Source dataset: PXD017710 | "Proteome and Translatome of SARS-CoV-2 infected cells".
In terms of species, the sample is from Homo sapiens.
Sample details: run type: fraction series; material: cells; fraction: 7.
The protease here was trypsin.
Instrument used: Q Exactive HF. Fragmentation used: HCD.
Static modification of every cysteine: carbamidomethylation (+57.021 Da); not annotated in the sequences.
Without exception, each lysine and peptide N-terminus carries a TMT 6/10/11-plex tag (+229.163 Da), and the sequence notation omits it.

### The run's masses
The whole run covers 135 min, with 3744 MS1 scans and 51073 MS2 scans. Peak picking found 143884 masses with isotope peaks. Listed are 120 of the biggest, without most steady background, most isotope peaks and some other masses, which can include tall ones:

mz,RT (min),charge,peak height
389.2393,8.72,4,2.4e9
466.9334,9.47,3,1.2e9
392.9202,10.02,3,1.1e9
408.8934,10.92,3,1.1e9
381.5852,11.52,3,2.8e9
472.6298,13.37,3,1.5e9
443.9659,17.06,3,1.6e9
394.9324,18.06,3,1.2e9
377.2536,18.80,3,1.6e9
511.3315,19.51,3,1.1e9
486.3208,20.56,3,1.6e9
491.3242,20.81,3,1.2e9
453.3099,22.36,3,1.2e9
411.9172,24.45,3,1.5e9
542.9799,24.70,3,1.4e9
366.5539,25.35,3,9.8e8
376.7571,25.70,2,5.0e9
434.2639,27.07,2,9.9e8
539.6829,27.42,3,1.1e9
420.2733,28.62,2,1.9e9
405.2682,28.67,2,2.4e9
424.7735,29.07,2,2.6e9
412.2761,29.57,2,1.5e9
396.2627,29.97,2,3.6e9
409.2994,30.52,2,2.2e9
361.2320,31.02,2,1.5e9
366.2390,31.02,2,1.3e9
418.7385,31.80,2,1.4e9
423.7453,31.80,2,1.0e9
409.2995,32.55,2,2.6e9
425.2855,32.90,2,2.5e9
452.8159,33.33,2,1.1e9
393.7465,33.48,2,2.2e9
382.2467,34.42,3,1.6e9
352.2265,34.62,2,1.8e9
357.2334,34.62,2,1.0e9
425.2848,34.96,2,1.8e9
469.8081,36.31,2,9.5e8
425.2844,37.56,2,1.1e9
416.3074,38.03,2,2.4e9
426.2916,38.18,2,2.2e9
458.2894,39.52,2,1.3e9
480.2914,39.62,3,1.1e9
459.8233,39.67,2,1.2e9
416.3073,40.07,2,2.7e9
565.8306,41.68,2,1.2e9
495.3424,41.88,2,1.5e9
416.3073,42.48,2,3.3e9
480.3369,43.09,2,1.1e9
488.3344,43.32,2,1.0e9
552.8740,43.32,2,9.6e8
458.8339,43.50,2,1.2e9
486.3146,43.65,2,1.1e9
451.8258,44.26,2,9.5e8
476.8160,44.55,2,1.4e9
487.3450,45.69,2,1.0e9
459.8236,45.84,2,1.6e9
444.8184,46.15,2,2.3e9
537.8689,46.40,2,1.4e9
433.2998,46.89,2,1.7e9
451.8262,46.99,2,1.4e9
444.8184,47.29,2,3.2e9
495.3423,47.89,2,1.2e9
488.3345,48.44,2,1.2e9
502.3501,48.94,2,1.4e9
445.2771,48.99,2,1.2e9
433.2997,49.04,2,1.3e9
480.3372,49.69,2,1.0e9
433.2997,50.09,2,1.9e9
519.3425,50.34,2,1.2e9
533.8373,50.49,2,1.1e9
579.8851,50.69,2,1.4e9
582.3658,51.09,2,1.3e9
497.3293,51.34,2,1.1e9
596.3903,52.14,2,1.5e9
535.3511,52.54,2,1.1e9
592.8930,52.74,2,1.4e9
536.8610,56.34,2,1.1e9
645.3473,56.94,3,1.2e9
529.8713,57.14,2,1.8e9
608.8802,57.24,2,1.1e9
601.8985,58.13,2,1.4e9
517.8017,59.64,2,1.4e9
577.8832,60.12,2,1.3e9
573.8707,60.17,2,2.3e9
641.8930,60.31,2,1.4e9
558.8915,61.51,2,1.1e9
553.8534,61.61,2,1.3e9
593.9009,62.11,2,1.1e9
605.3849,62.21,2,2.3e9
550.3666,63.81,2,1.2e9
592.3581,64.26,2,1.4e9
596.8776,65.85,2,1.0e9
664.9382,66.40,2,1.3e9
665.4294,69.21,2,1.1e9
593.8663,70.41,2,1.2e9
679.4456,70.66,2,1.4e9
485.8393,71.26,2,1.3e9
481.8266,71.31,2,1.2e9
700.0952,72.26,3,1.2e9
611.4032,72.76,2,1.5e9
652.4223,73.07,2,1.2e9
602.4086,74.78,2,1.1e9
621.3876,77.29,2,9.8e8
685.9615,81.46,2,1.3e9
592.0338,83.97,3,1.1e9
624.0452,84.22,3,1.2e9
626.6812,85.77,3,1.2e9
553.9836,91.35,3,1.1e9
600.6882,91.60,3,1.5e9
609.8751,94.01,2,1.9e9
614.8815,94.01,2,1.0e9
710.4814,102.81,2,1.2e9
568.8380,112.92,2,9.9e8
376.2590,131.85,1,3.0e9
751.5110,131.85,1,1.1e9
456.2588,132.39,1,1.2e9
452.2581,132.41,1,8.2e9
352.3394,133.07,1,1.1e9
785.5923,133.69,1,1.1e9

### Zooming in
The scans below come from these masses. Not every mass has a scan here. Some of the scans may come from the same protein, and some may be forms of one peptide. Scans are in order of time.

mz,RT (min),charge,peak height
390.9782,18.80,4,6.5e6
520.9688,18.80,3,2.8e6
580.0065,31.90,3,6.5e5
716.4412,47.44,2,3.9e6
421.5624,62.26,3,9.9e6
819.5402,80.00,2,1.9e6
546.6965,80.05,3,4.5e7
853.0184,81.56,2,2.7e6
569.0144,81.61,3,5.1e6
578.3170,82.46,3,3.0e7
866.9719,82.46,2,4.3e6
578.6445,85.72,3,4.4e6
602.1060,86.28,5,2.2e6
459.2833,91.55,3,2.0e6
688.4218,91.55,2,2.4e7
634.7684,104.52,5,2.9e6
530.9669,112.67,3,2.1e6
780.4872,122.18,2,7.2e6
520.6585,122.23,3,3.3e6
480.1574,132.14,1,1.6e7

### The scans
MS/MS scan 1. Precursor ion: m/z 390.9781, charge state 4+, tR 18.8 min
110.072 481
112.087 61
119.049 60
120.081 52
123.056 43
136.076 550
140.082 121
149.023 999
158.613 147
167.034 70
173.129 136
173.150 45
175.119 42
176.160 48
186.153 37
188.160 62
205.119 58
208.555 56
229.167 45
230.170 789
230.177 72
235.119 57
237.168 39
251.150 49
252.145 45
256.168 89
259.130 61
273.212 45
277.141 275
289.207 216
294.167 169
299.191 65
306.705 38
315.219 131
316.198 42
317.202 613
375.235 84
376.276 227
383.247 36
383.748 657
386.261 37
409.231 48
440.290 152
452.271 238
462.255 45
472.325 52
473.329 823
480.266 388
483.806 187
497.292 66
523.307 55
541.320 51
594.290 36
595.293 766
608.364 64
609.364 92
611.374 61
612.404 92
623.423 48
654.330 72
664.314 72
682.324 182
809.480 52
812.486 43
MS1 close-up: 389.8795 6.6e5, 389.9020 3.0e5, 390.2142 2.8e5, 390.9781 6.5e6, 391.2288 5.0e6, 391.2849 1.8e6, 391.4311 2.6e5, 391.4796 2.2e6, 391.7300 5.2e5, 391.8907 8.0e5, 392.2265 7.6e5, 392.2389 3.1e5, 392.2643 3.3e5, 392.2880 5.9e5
First choice: SYDSLHRPK, 0.99
From: Protein enabled homolog (ENAH, Q8N8S7)
Fragment matches:
- 110.072: imm(H)
- 112.087: imm(R-NH3)
- 136.076: imm(Y)
- 230.170: intact tag
- 237.168: y2²⁺
- 251.150: int(LH)
- 256.168: y4³⁺
- 289.207: a1
- 294.167: int(HR)
- 306.705: y3-NH3²⁺
- 315.219: y3²⁺
- 317.202: b1
- 375.235: y4-NH3²⁺
- 376.276: y1
- 383.748: y4²⁺
- 440.290: y5²⁺
- 452.271: a2
- 462.255: b2-H2O
- 473.329: y2
- 480.266: b2
- 483.806: y6²⁺
- 541.320: y7²⁺
- 595.293: b3
- 612.404: y3-NH3
- 654.330: a4
- 664.314: b4-H2O
- 682.324: b4

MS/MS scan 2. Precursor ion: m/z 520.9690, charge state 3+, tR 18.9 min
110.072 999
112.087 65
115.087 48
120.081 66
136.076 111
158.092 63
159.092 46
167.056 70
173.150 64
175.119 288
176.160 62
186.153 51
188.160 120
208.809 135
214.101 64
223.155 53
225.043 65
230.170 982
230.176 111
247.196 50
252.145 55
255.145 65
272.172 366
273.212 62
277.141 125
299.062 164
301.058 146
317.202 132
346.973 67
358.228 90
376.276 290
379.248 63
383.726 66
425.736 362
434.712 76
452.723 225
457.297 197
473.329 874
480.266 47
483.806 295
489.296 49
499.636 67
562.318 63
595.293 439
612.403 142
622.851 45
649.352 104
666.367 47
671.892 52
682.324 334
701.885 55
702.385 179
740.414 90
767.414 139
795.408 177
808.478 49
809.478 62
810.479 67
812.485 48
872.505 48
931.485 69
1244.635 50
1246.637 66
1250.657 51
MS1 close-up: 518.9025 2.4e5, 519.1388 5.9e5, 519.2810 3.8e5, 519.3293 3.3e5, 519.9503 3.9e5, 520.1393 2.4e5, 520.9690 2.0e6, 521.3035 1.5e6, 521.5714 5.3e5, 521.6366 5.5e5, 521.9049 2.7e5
Same neutral mass as scan 1, at another charge and at about the same time. The peaks in common include that scan's b1, b2, b3, b4, y1, y2 and y6²⁺.
First choice: SYDSLHRPK, 0.99
From: Protein enabled homolog (ENAH, Q8N8S7)
Fragment matches:
- 110.072: imm(H)
- 112.087: imm(R-NH3)
- 136.076: imm(Y)
- 230.170: intact tag
- 317.202: b1
- 376.276: y1
- 473.329: y2
- 480.266: b2
- 483.806: y6²⁺
- 595.293: b3
- 612.403: y3-NH3
- 622.851: y8²⁺
- 682.324: b4
- 767.414: a5
- 795.408: b5

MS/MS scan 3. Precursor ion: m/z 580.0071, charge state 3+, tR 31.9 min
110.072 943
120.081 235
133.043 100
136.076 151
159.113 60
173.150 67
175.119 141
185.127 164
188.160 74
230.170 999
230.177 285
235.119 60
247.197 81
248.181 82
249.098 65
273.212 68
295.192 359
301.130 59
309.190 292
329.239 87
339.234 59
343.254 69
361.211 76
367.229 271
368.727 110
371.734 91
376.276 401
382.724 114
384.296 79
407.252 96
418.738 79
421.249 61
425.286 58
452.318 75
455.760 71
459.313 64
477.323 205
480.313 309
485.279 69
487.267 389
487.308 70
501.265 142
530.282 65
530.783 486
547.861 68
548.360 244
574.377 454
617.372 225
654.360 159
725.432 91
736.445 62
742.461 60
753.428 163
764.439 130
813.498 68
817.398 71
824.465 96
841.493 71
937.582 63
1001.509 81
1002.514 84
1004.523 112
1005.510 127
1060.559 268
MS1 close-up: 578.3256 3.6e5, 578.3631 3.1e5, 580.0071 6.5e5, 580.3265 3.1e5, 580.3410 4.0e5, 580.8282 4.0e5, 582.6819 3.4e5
First choice: HIHFVYHPTK at M+1, 0.99
From: Rho GTPase-activating protein 35 (ARHGAP35, Q9NRY4)
Fragment matches:
- 110.072: imm(H)
- 120.081: imm(F)
- 136.076: imm(Y)
- 230.170: intact tag
- 309.190: b3²⁺
- 339.234: a1
- 367.229: b1
- 376.276: y1
- 382.724: b4²⁺
- 452.318: a2
- 459.313: y2-H2O
- 477.323: y2
- 480.313: b2
- 574.377: y3
- 617.372: b3
- 736.445: a4
- 764.439: b4

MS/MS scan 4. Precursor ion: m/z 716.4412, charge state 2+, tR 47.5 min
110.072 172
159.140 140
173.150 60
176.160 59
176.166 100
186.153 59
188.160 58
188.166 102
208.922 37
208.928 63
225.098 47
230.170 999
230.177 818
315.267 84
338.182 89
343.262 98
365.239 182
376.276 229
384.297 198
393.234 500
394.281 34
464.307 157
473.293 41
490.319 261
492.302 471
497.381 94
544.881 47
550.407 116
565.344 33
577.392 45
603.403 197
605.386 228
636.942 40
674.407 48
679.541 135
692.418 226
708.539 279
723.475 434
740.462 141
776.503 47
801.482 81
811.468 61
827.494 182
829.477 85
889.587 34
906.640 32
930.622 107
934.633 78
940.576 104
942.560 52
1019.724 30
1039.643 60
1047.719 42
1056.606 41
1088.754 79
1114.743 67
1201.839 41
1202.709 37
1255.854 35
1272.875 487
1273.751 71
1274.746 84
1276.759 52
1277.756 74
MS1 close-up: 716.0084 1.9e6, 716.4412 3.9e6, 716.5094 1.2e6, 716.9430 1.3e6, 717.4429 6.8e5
First choice: YVISHLNK, 0.99
From: Rho GTPase-activating protein 35 (ARHGAP35, Q9NRY4)
Fragment matches:
- 110.072: imm(H)
- 230.170: intact tag
- 338.182: int(ISH)
- 365.239: a1
- 376.276: y1
- 393.234: b1
- 464.307: a2
- 473.293: y2-NH3
- 490.319: y2
- 492.302: b2
- 577.392: a3
- 603.403: y3
- 605.386: b3
- 674.407: b4-H2O
- 692.418: b4
- 740.462: y4
- 801.482: a5
- 811.468: b5-H2O
- 827.494: y5
- 829.477: b5
- 940.576: y6
- 942.560: b6
- 1039.643: y7
- 1056.606: b7

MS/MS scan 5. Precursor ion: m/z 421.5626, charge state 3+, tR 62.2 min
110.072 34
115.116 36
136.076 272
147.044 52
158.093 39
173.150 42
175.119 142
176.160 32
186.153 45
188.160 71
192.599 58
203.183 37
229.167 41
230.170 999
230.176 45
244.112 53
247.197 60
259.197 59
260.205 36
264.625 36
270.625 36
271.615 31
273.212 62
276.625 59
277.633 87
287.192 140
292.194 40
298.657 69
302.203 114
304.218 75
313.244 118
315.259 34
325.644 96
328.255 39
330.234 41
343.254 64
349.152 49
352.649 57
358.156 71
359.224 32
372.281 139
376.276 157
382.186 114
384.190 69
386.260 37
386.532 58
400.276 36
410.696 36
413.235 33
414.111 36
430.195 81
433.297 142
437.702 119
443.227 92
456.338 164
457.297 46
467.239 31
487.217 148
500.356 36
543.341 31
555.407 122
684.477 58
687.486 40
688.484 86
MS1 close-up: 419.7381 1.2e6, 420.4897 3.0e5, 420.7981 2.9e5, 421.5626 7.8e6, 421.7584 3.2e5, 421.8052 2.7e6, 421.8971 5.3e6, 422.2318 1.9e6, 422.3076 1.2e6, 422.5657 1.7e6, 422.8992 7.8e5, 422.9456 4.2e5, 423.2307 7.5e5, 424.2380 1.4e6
First choice: unassigned

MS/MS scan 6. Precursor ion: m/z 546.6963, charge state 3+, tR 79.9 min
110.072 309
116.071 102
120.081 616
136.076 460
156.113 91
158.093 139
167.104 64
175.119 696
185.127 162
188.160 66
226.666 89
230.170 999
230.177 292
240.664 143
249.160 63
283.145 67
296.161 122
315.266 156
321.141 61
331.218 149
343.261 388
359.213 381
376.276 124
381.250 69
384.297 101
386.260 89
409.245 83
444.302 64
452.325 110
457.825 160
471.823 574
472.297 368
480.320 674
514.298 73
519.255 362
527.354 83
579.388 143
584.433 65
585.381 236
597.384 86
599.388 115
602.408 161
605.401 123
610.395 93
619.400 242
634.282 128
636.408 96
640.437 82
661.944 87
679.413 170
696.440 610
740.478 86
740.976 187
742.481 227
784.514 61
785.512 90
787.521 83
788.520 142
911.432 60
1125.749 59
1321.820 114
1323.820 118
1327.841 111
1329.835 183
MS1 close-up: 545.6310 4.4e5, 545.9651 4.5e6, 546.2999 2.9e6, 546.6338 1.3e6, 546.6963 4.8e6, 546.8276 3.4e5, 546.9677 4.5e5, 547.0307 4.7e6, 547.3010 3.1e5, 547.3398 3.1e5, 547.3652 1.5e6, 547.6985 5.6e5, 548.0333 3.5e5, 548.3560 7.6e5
First choice: ELIKPPTILR, 0.99
From: AP-3 complex subunit mu-1 (AP3M1, Q9Y2T2) (or a close relative)
Fragment matches:
- 158.093: y1-NH3
- 175.119: y1
- 230.170: intact tag
- 296.161: int(PPT)
- 331.218: a1
- 359.213: b1
- 409.245: int(PPTI)
- 444.302: a2
- 471.823: b4²⁺
- 472.297: b2
- 527.354: y7²⁺
- 584.433: int(LIK)
- 585.381: b3
- 599.388: y5
- 610.395: b7-H2O²⁺
- 619.400: b7²⁺
- 640.437: y9²⁺
- 679.413: y6-NH3
- 696.440: y6

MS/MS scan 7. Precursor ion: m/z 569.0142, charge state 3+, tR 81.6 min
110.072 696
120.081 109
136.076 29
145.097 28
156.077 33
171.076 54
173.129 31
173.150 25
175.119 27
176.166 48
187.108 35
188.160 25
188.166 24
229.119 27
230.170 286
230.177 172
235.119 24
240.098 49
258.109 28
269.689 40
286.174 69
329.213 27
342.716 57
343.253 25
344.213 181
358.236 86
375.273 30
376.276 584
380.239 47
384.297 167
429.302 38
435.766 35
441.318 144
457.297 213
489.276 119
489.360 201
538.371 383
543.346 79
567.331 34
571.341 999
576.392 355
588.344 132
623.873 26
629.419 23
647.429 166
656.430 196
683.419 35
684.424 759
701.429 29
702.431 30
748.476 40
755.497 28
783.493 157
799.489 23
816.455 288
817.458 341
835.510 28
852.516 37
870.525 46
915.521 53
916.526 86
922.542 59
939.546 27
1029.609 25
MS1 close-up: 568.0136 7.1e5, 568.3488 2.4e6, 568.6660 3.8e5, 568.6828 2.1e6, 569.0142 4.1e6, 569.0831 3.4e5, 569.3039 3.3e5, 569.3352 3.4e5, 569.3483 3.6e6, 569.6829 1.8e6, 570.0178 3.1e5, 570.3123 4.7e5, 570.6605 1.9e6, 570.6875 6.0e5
First choice: NLNLVSSTASIK, 0.99
From: Rho GTPase-activating protein 35 (ARHGAP35, Q9NRY4)
Fragment matches:
- 187.108: int(VS)
- 230.170: intact tag
- 344.213: b1
- 376.276: y1
- 429.302: a2
- 457.297: b2
- 489.360: y2
- 543.346: a3
- 571.341: b3
- 576.392: y3
- 629.419: y4-H2O
- 647.429: y4
- 656.430: a4
- 684.424: b4
- 748.476: y5
- 755.497: a5
- 783.493: b5
- 835.510: y6
- 852.516: b6-H2O
- 870.525: b6
- 922.542: y7
- 939.546: b7-H2O

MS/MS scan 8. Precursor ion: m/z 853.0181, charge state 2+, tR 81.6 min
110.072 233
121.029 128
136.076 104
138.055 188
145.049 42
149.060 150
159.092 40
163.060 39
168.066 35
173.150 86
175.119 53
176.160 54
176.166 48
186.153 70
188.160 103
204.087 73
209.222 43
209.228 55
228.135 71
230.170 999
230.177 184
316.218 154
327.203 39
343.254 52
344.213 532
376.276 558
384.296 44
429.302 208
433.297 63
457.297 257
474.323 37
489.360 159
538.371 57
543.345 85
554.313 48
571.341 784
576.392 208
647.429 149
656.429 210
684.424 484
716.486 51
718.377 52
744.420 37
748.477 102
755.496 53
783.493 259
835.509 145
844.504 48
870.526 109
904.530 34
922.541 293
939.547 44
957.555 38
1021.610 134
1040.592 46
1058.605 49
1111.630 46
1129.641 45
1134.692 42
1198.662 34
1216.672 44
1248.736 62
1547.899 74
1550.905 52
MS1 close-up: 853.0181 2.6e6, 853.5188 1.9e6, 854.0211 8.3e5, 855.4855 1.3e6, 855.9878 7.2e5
The same neutral mass as scan 7, in a different charge state and at about the same time. Recurring here: that scan's b6, y1, y2, y3, y4, y5, y6 and y7.
First choice: NLNLVSSTASIK, 0.99
From: Rho GTPase-activating protein 35 (ARHGAP35, Q9NRY4)
Fragment matches:
- 228.135: int(LN)
- 230.170: intact tag
- 316.218: a1
- 327.203: int(NLV)
- 344.213: b1
- 376.276: y1
- 429.302: a2
- 457.297: b2
- 489.360: y2
- 543.345: a3
- 554.313: b3-NH3
- 571.341: b3
- 576.392: y3
- 647.429: y4
- 656.429: a4
- 684.424: b4
- 748.477: y5
- 755.496: a5
- 783.493: b5
- 835.509: y6
- 844.504: prec-NH3²⁺
- 870.526: b6
- 904.530: y7-H2O
- 922.541: y7
- 939.547: b7-H2O
- 957.555: b7
- 1021.610: y8
- 1040.592: b8-H2O
- 1058.605: b8
- 1111.630: b9-H2O
- 1129.641: b9
- 1134.692: y9
- 1198.662: b10-H2O
- 1216.672: b10
- 1248.736: y10

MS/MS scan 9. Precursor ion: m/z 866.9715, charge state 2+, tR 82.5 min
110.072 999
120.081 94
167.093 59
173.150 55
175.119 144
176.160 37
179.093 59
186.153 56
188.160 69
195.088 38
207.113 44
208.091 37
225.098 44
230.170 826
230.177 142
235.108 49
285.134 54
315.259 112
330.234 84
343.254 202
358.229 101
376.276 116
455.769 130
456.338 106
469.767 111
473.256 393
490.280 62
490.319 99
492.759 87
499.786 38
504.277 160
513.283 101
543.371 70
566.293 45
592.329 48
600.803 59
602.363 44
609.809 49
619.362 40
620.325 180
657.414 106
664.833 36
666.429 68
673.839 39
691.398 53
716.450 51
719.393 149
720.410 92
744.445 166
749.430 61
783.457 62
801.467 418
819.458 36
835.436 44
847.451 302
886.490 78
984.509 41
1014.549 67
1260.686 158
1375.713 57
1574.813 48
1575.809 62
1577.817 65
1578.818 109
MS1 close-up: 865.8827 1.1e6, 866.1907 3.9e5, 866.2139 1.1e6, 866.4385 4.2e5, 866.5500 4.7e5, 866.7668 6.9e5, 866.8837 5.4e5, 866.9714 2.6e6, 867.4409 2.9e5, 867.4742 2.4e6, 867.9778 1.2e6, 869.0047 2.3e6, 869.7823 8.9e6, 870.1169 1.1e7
First choice: QDFVQHFSQIVR, 0.99
From: Farnesyl pyrophosphate synthase (FDPS, P14324)
Fragment matches:
- 110.072: imm(H)
- 120.081: imm(F)
- 175.119: y1
- 207.113: int(FS-CO)
- 230.170: intact tag
- 235.108: int(FS)
- 285.134: int(HF)
- 330.234: a1
- 358.229: b1
- 473.256: b2
- 492.759: b6²⁺
- 566.293: b7²⁺
- 592.329: a3
- 600.803: b8-H2O²⁺
- 602.363: y5
- 609.809: b8²⁺
- 620.325: b3
- 664.833: b9-H2O²⁺
- 673.839: b9²⁺
- 691.398: a4
- 719.393: b4
- 749.430: y6
- 819.458: a5
- 847.451: b5
- 886.490: y7
- 984.509: b6
- 1014.549: y8
- 1260.686: y10
- 1375.713: y11

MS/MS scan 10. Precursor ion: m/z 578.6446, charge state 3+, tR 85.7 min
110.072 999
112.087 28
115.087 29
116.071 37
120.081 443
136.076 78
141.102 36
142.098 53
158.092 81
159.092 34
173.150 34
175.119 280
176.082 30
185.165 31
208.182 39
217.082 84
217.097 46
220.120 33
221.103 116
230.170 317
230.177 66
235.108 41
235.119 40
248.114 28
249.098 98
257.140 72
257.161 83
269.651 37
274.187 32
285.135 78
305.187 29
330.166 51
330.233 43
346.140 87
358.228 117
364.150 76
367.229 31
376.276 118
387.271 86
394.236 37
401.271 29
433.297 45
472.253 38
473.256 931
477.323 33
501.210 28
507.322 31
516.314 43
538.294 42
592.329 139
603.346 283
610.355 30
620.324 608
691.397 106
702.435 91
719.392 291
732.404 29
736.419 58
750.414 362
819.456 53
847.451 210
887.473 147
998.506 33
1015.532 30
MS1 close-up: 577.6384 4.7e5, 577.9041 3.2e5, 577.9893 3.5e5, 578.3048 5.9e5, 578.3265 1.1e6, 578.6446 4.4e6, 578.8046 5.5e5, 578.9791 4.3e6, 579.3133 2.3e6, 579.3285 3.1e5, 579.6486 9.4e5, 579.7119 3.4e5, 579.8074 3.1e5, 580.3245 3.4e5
Compared with scan 9, the neutral mass is about 0.98 Da heavier. Shared peaks include that scan's b1, b2, b3, b4, b5 and y1. Moved by the same mass: that scan's y5 to 603.346, y6 to 750.414, y7 to 887.473, y8 to 1015.532.
First choice: QDFVQHFSQ(+0.98)IVR, 0.99
From: Farnesyl pyrophosphate synthase (FDPS, P14324)
Fragment matches:
- 110.072: imm(H)
- 112.087: imm(R-NH3)
- 120.081: imm(F)
- 158.092: y1-NH3
- 175.119: y1
- 217.082: int(SQ(+0.98))
- 217.097: int(FS-H2O)
- 230.170: intact tag
- 235.108: int(FS)
- 257.140: int(HF-CO)
- 257.161: y2-NH3
- 274.187: y2
- 285.135: int(HF)
- 330.166: int(SQ(+0.98)I)
- 330.233: a1
- 346.140: int(FSQ(+0.98)-H2O)
- 358.228: b1
- 364.150: int(FSQ(+0.98))
- 387.271: y3
- 473.256: b2
- 501.210: int(HFSQ(+0.98))
- 516.314: y4
- 592.329: a3
- 603.346: y5
- 620.324: b3
- 691.397: a4
- 719.392: b4
- 732.404: y6-H2O
- 750.414: y6
- 819.456: a5
- 847.451: b5
- 887.473: y7
- 998.506: y8-NH3
- 1015.532: y8

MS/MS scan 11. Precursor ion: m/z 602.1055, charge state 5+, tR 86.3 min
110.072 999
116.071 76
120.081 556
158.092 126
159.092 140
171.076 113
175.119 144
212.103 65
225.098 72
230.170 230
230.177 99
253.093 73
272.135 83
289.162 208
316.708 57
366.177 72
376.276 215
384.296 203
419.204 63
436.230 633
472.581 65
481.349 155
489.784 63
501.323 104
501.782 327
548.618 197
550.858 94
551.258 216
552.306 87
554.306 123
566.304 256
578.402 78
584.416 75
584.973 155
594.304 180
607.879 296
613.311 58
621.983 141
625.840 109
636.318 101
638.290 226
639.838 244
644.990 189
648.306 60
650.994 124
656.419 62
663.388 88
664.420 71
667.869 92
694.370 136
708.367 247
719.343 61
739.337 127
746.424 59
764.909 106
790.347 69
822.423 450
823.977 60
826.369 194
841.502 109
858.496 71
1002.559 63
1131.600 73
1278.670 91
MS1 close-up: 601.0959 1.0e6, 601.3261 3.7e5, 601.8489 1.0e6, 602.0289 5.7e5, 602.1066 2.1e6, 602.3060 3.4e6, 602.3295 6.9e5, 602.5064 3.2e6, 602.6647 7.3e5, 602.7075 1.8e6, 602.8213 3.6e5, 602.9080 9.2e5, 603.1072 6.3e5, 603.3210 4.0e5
First choice: FVRPSADEFHLDHTSVLSTSDFGGR, 0.99
From: Rho GTPase-activating protein 35 (ARHGAP35, Q9NRY4)
Fragment matches:
- 110.072: imm(H)
- 120.081: imm(F)
- 158.092: y1-NH3
- 175.119: y1
- 225.098: int(DH-CO)
- 230.170: intact tag
- 253.093: int(DH)
- 272.135: y3-NH3
- 289.162: y3
- 316.708: b3²⁺
- 366.177: int(HLD)
- 419.204: y4-NH3
- 436.230: y4
- 472.581: b10³⁺
- 501.782: b7²⁺
- 548.618: b12³⁺
- 551.258: y5
- 566.304: b8²⁺
- 594.304: b13³⁺
- 638.290: y6
- 639.838: b9²⁺
- 708.367: b10²⁺
- 739.337: y7
- 764.909: b11²⁺
- 822.423: b12²⁺
- 826.369: y8
- 1002.559: b7
- 1131.600: b8
- 1278.670: b9

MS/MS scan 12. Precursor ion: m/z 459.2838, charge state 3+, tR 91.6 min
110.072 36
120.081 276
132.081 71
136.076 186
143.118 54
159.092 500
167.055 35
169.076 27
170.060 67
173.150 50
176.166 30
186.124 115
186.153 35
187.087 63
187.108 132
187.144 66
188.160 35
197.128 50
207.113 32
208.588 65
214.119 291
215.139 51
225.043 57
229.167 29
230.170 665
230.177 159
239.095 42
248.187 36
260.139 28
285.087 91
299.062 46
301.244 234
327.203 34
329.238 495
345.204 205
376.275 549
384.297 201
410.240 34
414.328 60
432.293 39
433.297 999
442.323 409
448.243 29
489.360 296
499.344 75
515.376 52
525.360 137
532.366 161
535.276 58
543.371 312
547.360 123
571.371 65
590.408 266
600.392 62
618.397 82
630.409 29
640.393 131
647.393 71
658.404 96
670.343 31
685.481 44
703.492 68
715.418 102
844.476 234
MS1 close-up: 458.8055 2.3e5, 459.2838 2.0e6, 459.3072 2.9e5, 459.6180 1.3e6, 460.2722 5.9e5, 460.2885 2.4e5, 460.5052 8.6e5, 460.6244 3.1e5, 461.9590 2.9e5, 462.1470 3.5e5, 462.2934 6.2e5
First choice: VLTWDVGK, 0.99
From: AP-3 complex subunit mu-1 (AP3M1, Q9Y2T2)
Fragment matches:
- 159.092: imm(W)
- 187.144: int(LT-CO)
- 197.128: int(LT-H2O)
- 215.139: int(LT)
- 230.170: intact tag
- 301.244: a1
- 329.238: b1
- 376.275: y1
- 414.328: a2
- 433.297: y2
- 442.323: b2
- 515.376: a3
- 525.360: b3-H2O
- 532.366: y3
- 543.371: b3
- 647.393: y4
- 844.476: b5

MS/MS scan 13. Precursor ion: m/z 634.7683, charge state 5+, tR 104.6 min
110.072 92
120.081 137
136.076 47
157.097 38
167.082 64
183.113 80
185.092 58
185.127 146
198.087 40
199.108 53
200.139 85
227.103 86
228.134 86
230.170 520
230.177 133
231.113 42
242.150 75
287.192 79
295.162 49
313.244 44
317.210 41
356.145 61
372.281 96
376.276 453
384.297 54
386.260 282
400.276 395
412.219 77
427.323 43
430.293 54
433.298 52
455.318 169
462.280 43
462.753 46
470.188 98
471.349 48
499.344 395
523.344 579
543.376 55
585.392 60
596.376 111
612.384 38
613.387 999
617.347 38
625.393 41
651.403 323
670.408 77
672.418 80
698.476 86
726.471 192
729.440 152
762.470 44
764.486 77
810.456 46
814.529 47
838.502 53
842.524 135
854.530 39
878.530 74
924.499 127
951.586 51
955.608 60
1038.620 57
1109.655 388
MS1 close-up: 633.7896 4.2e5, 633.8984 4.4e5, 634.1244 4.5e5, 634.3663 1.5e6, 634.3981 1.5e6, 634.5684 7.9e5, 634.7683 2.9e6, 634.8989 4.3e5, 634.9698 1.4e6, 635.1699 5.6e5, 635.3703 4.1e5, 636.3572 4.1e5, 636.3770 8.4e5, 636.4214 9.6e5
First choice: GLVNLQSGAPKPEENPSLNIQFK at M+2, 0.98
From: AP-3 complex subunit mu-1 (AP3M1, Q9Y2T2)
Fragment matches:
- 120.081: imm(F)
- 157.097: int(PS-CO)
- 167.082: int(PS-H2O)
- 185.092: int(PS)
- 199.108: int(PE-CO)
- 200.139: int(NL-CO)
- 227.103: int(PE)
- 228.134: int(NL)
- 230.170: intact tag
- 242.150: int(LQ)
- 287.192: b1
- 356.145: int(PEE)
- 372.281: a2
- 376.276: y1
- 400.276: b2
- 412.219: int(NPSL)
- 427.323: int(PK-CO)
- 455.318: int(PK)
- 470.188: int(PEEN)
- 471.349: a3
- 499.344: b3
- 523.344: y2
- 585.392: a4
- 613.387: b4
- 651.403: y3
- 698.476: a5
- 726.471: b5
- 762.470: b11²⁺
- 764.486: y4
- 810.456: int(PKPEE)
- 854.530: b6
- 878.530: y5
- 924.499: int(PKPEEN)

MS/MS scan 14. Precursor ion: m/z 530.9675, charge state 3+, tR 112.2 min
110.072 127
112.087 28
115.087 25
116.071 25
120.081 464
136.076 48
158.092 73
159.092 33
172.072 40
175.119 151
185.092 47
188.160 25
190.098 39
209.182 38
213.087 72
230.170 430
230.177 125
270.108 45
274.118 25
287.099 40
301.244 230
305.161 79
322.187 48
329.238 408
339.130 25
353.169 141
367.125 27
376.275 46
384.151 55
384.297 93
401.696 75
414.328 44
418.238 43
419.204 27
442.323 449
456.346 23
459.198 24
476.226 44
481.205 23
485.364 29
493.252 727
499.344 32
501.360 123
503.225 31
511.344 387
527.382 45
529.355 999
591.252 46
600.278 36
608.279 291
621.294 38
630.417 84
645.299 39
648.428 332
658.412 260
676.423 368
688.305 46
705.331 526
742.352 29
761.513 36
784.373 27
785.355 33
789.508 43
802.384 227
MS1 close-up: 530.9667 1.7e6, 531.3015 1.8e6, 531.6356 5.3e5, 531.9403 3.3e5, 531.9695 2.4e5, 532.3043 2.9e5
First choice: VLSFIPPDGNFR, 0.99
From: AP-3 complex subunit mu-1 (AP3M1, Q9Y2T2)
Fragment matches:
- 112.087: imm(R-NH3)
- 120.081: imm(F)
- 158.092: y1-NH3
- 172.072: int(GN)
- 175.119: y1
- 185.092: int(PD-CO)
- 213.087: int(PD)
- 230.170: intact tag
- 270.108: int(PDG)
- 287.099: int(DGN)
- 301.244: a1
- 305.161: y2-NH3
- 322.187: y2
- 329.238: b1
- 353.169: y6²⁺
- 384.151: int(PDGN)
- 401.696: y7²⁺
- 414.328: a2
- 419.204: y3-NH3
- 442.323: b2
- 476.226: y4-NH3
- 481.205: int(PPDGN)
- 493.252: y4
- 501.360: a3
- 511.344: b3-H2O
- 529.355: b3
- 591.252: y5-NH3
- 608.279: y5
- 648.428: a4
- 658.412: b4-H2O
- 676.423: b4
- 688.305: y6-NH3
- 705.331: y6
- 761.513: a5
- 784.373: y7-H2O
- 785.355: y7-NH3
- 789.508: b5
- 802.384: y7

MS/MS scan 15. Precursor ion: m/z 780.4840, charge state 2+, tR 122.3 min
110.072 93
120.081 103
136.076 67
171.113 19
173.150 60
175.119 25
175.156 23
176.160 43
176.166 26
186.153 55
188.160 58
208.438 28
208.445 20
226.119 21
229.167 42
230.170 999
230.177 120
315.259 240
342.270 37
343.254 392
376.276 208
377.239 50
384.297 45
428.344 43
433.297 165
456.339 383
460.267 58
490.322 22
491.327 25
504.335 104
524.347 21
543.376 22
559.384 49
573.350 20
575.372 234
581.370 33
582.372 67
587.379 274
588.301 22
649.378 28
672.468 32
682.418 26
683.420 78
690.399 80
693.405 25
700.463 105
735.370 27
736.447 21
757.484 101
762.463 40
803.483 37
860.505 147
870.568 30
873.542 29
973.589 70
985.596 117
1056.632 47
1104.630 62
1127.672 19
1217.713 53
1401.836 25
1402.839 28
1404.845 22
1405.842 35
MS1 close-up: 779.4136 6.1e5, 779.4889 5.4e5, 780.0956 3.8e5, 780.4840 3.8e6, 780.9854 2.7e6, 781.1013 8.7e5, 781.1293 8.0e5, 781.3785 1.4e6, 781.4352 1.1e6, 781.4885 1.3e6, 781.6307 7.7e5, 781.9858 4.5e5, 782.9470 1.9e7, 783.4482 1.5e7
First choice: ILMLGLDAAGK, 0.99
From: ADP-ribosylation factor 6 (ARF6, P62330)
Fragment matches:
- 171.113: int(LG)
- 230.170: intact tag
- 315.259: a1
- 343.254: b1
- 376.276: y1
- 428.344: a2
- 433.297: y2
- 456.339: b2
- 504.335: y3
- 559.384: a3
- 575.372: y4
- 587.379: b3
- 672.468: a4
- 690.399: y5
- 700.463: b4
- 757.484: b5
- 803.483: y6
- 860.505: y7
- 870.568: b6
- 973.589: y8
- 985.596: b7
- 1056.632: b8
- 1104.630: y9
- 1127.672: b9
- 1217.713: y10

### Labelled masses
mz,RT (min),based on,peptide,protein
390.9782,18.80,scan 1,SYDSLHRPK,ENAH
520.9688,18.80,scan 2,SYDSLHRPK,ENAH
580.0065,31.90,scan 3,HIHFVYHPTK at M+1,ARHGAP35
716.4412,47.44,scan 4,YVISHLNK,ARHGAP35
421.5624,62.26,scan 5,unassigned,-
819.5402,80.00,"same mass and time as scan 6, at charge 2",ELIKPPTILR,AP3M1 (or a close relative)
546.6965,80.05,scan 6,ELIKPPTILR,AP3M1 (or a close relative)
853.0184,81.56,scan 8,NLNLVSSTASIK,ARHGAP35
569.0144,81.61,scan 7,NLNLVSSTASIK,ARHGAP35
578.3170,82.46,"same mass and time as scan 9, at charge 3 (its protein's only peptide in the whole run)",QDFVQHFSQIVR,FDPS (rests on one peptide)
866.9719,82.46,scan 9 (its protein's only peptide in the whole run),QDFVQHFSQIVR,FDPS (rests on one peptide)
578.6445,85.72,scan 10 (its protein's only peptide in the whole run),QDFVQHFSQ(+0.98)IVR,FDPS (rests on one peptide)
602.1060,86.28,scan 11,FVRPSADEFHLDHTSVLSTSDFGGR,ARHGAP35
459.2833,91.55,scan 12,VLTWDVGK,AP3M1
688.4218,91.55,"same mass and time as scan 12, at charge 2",VLTWDVGK,AP3M1
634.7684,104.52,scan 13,GLVNLQSGAPKPEENPSLNIQFK at M+2,AP3M1
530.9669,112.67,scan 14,VLSFIPPDGNFR,AP3M1
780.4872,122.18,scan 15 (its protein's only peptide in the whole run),ILMLGLDAAGK,ARF6 (rests on one peptide)
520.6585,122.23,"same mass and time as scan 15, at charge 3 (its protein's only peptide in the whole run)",ILMLGLDAAGK,ARF6 (rests on one peptide)
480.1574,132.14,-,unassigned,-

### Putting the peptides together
- Scans 3, 4, 7, 8 and 11: 4 peptides of Rho GTPase-activating protein 35 (ARHGAP35, Q9NRY4). These scans cover residues 42-66, 547-556, 764-775 and 1374-1381 of its 1499 residues.
- Scans 6, 12, 13 and 14: 4 peptides of AP-3 complex subunit mu-1 (AP3M1, Q9Y2T2). These scans cover residues 132-141, 247-258, 338-345 and 356-378 of its 418 residues. 1 of the peptides could also come from a close relative.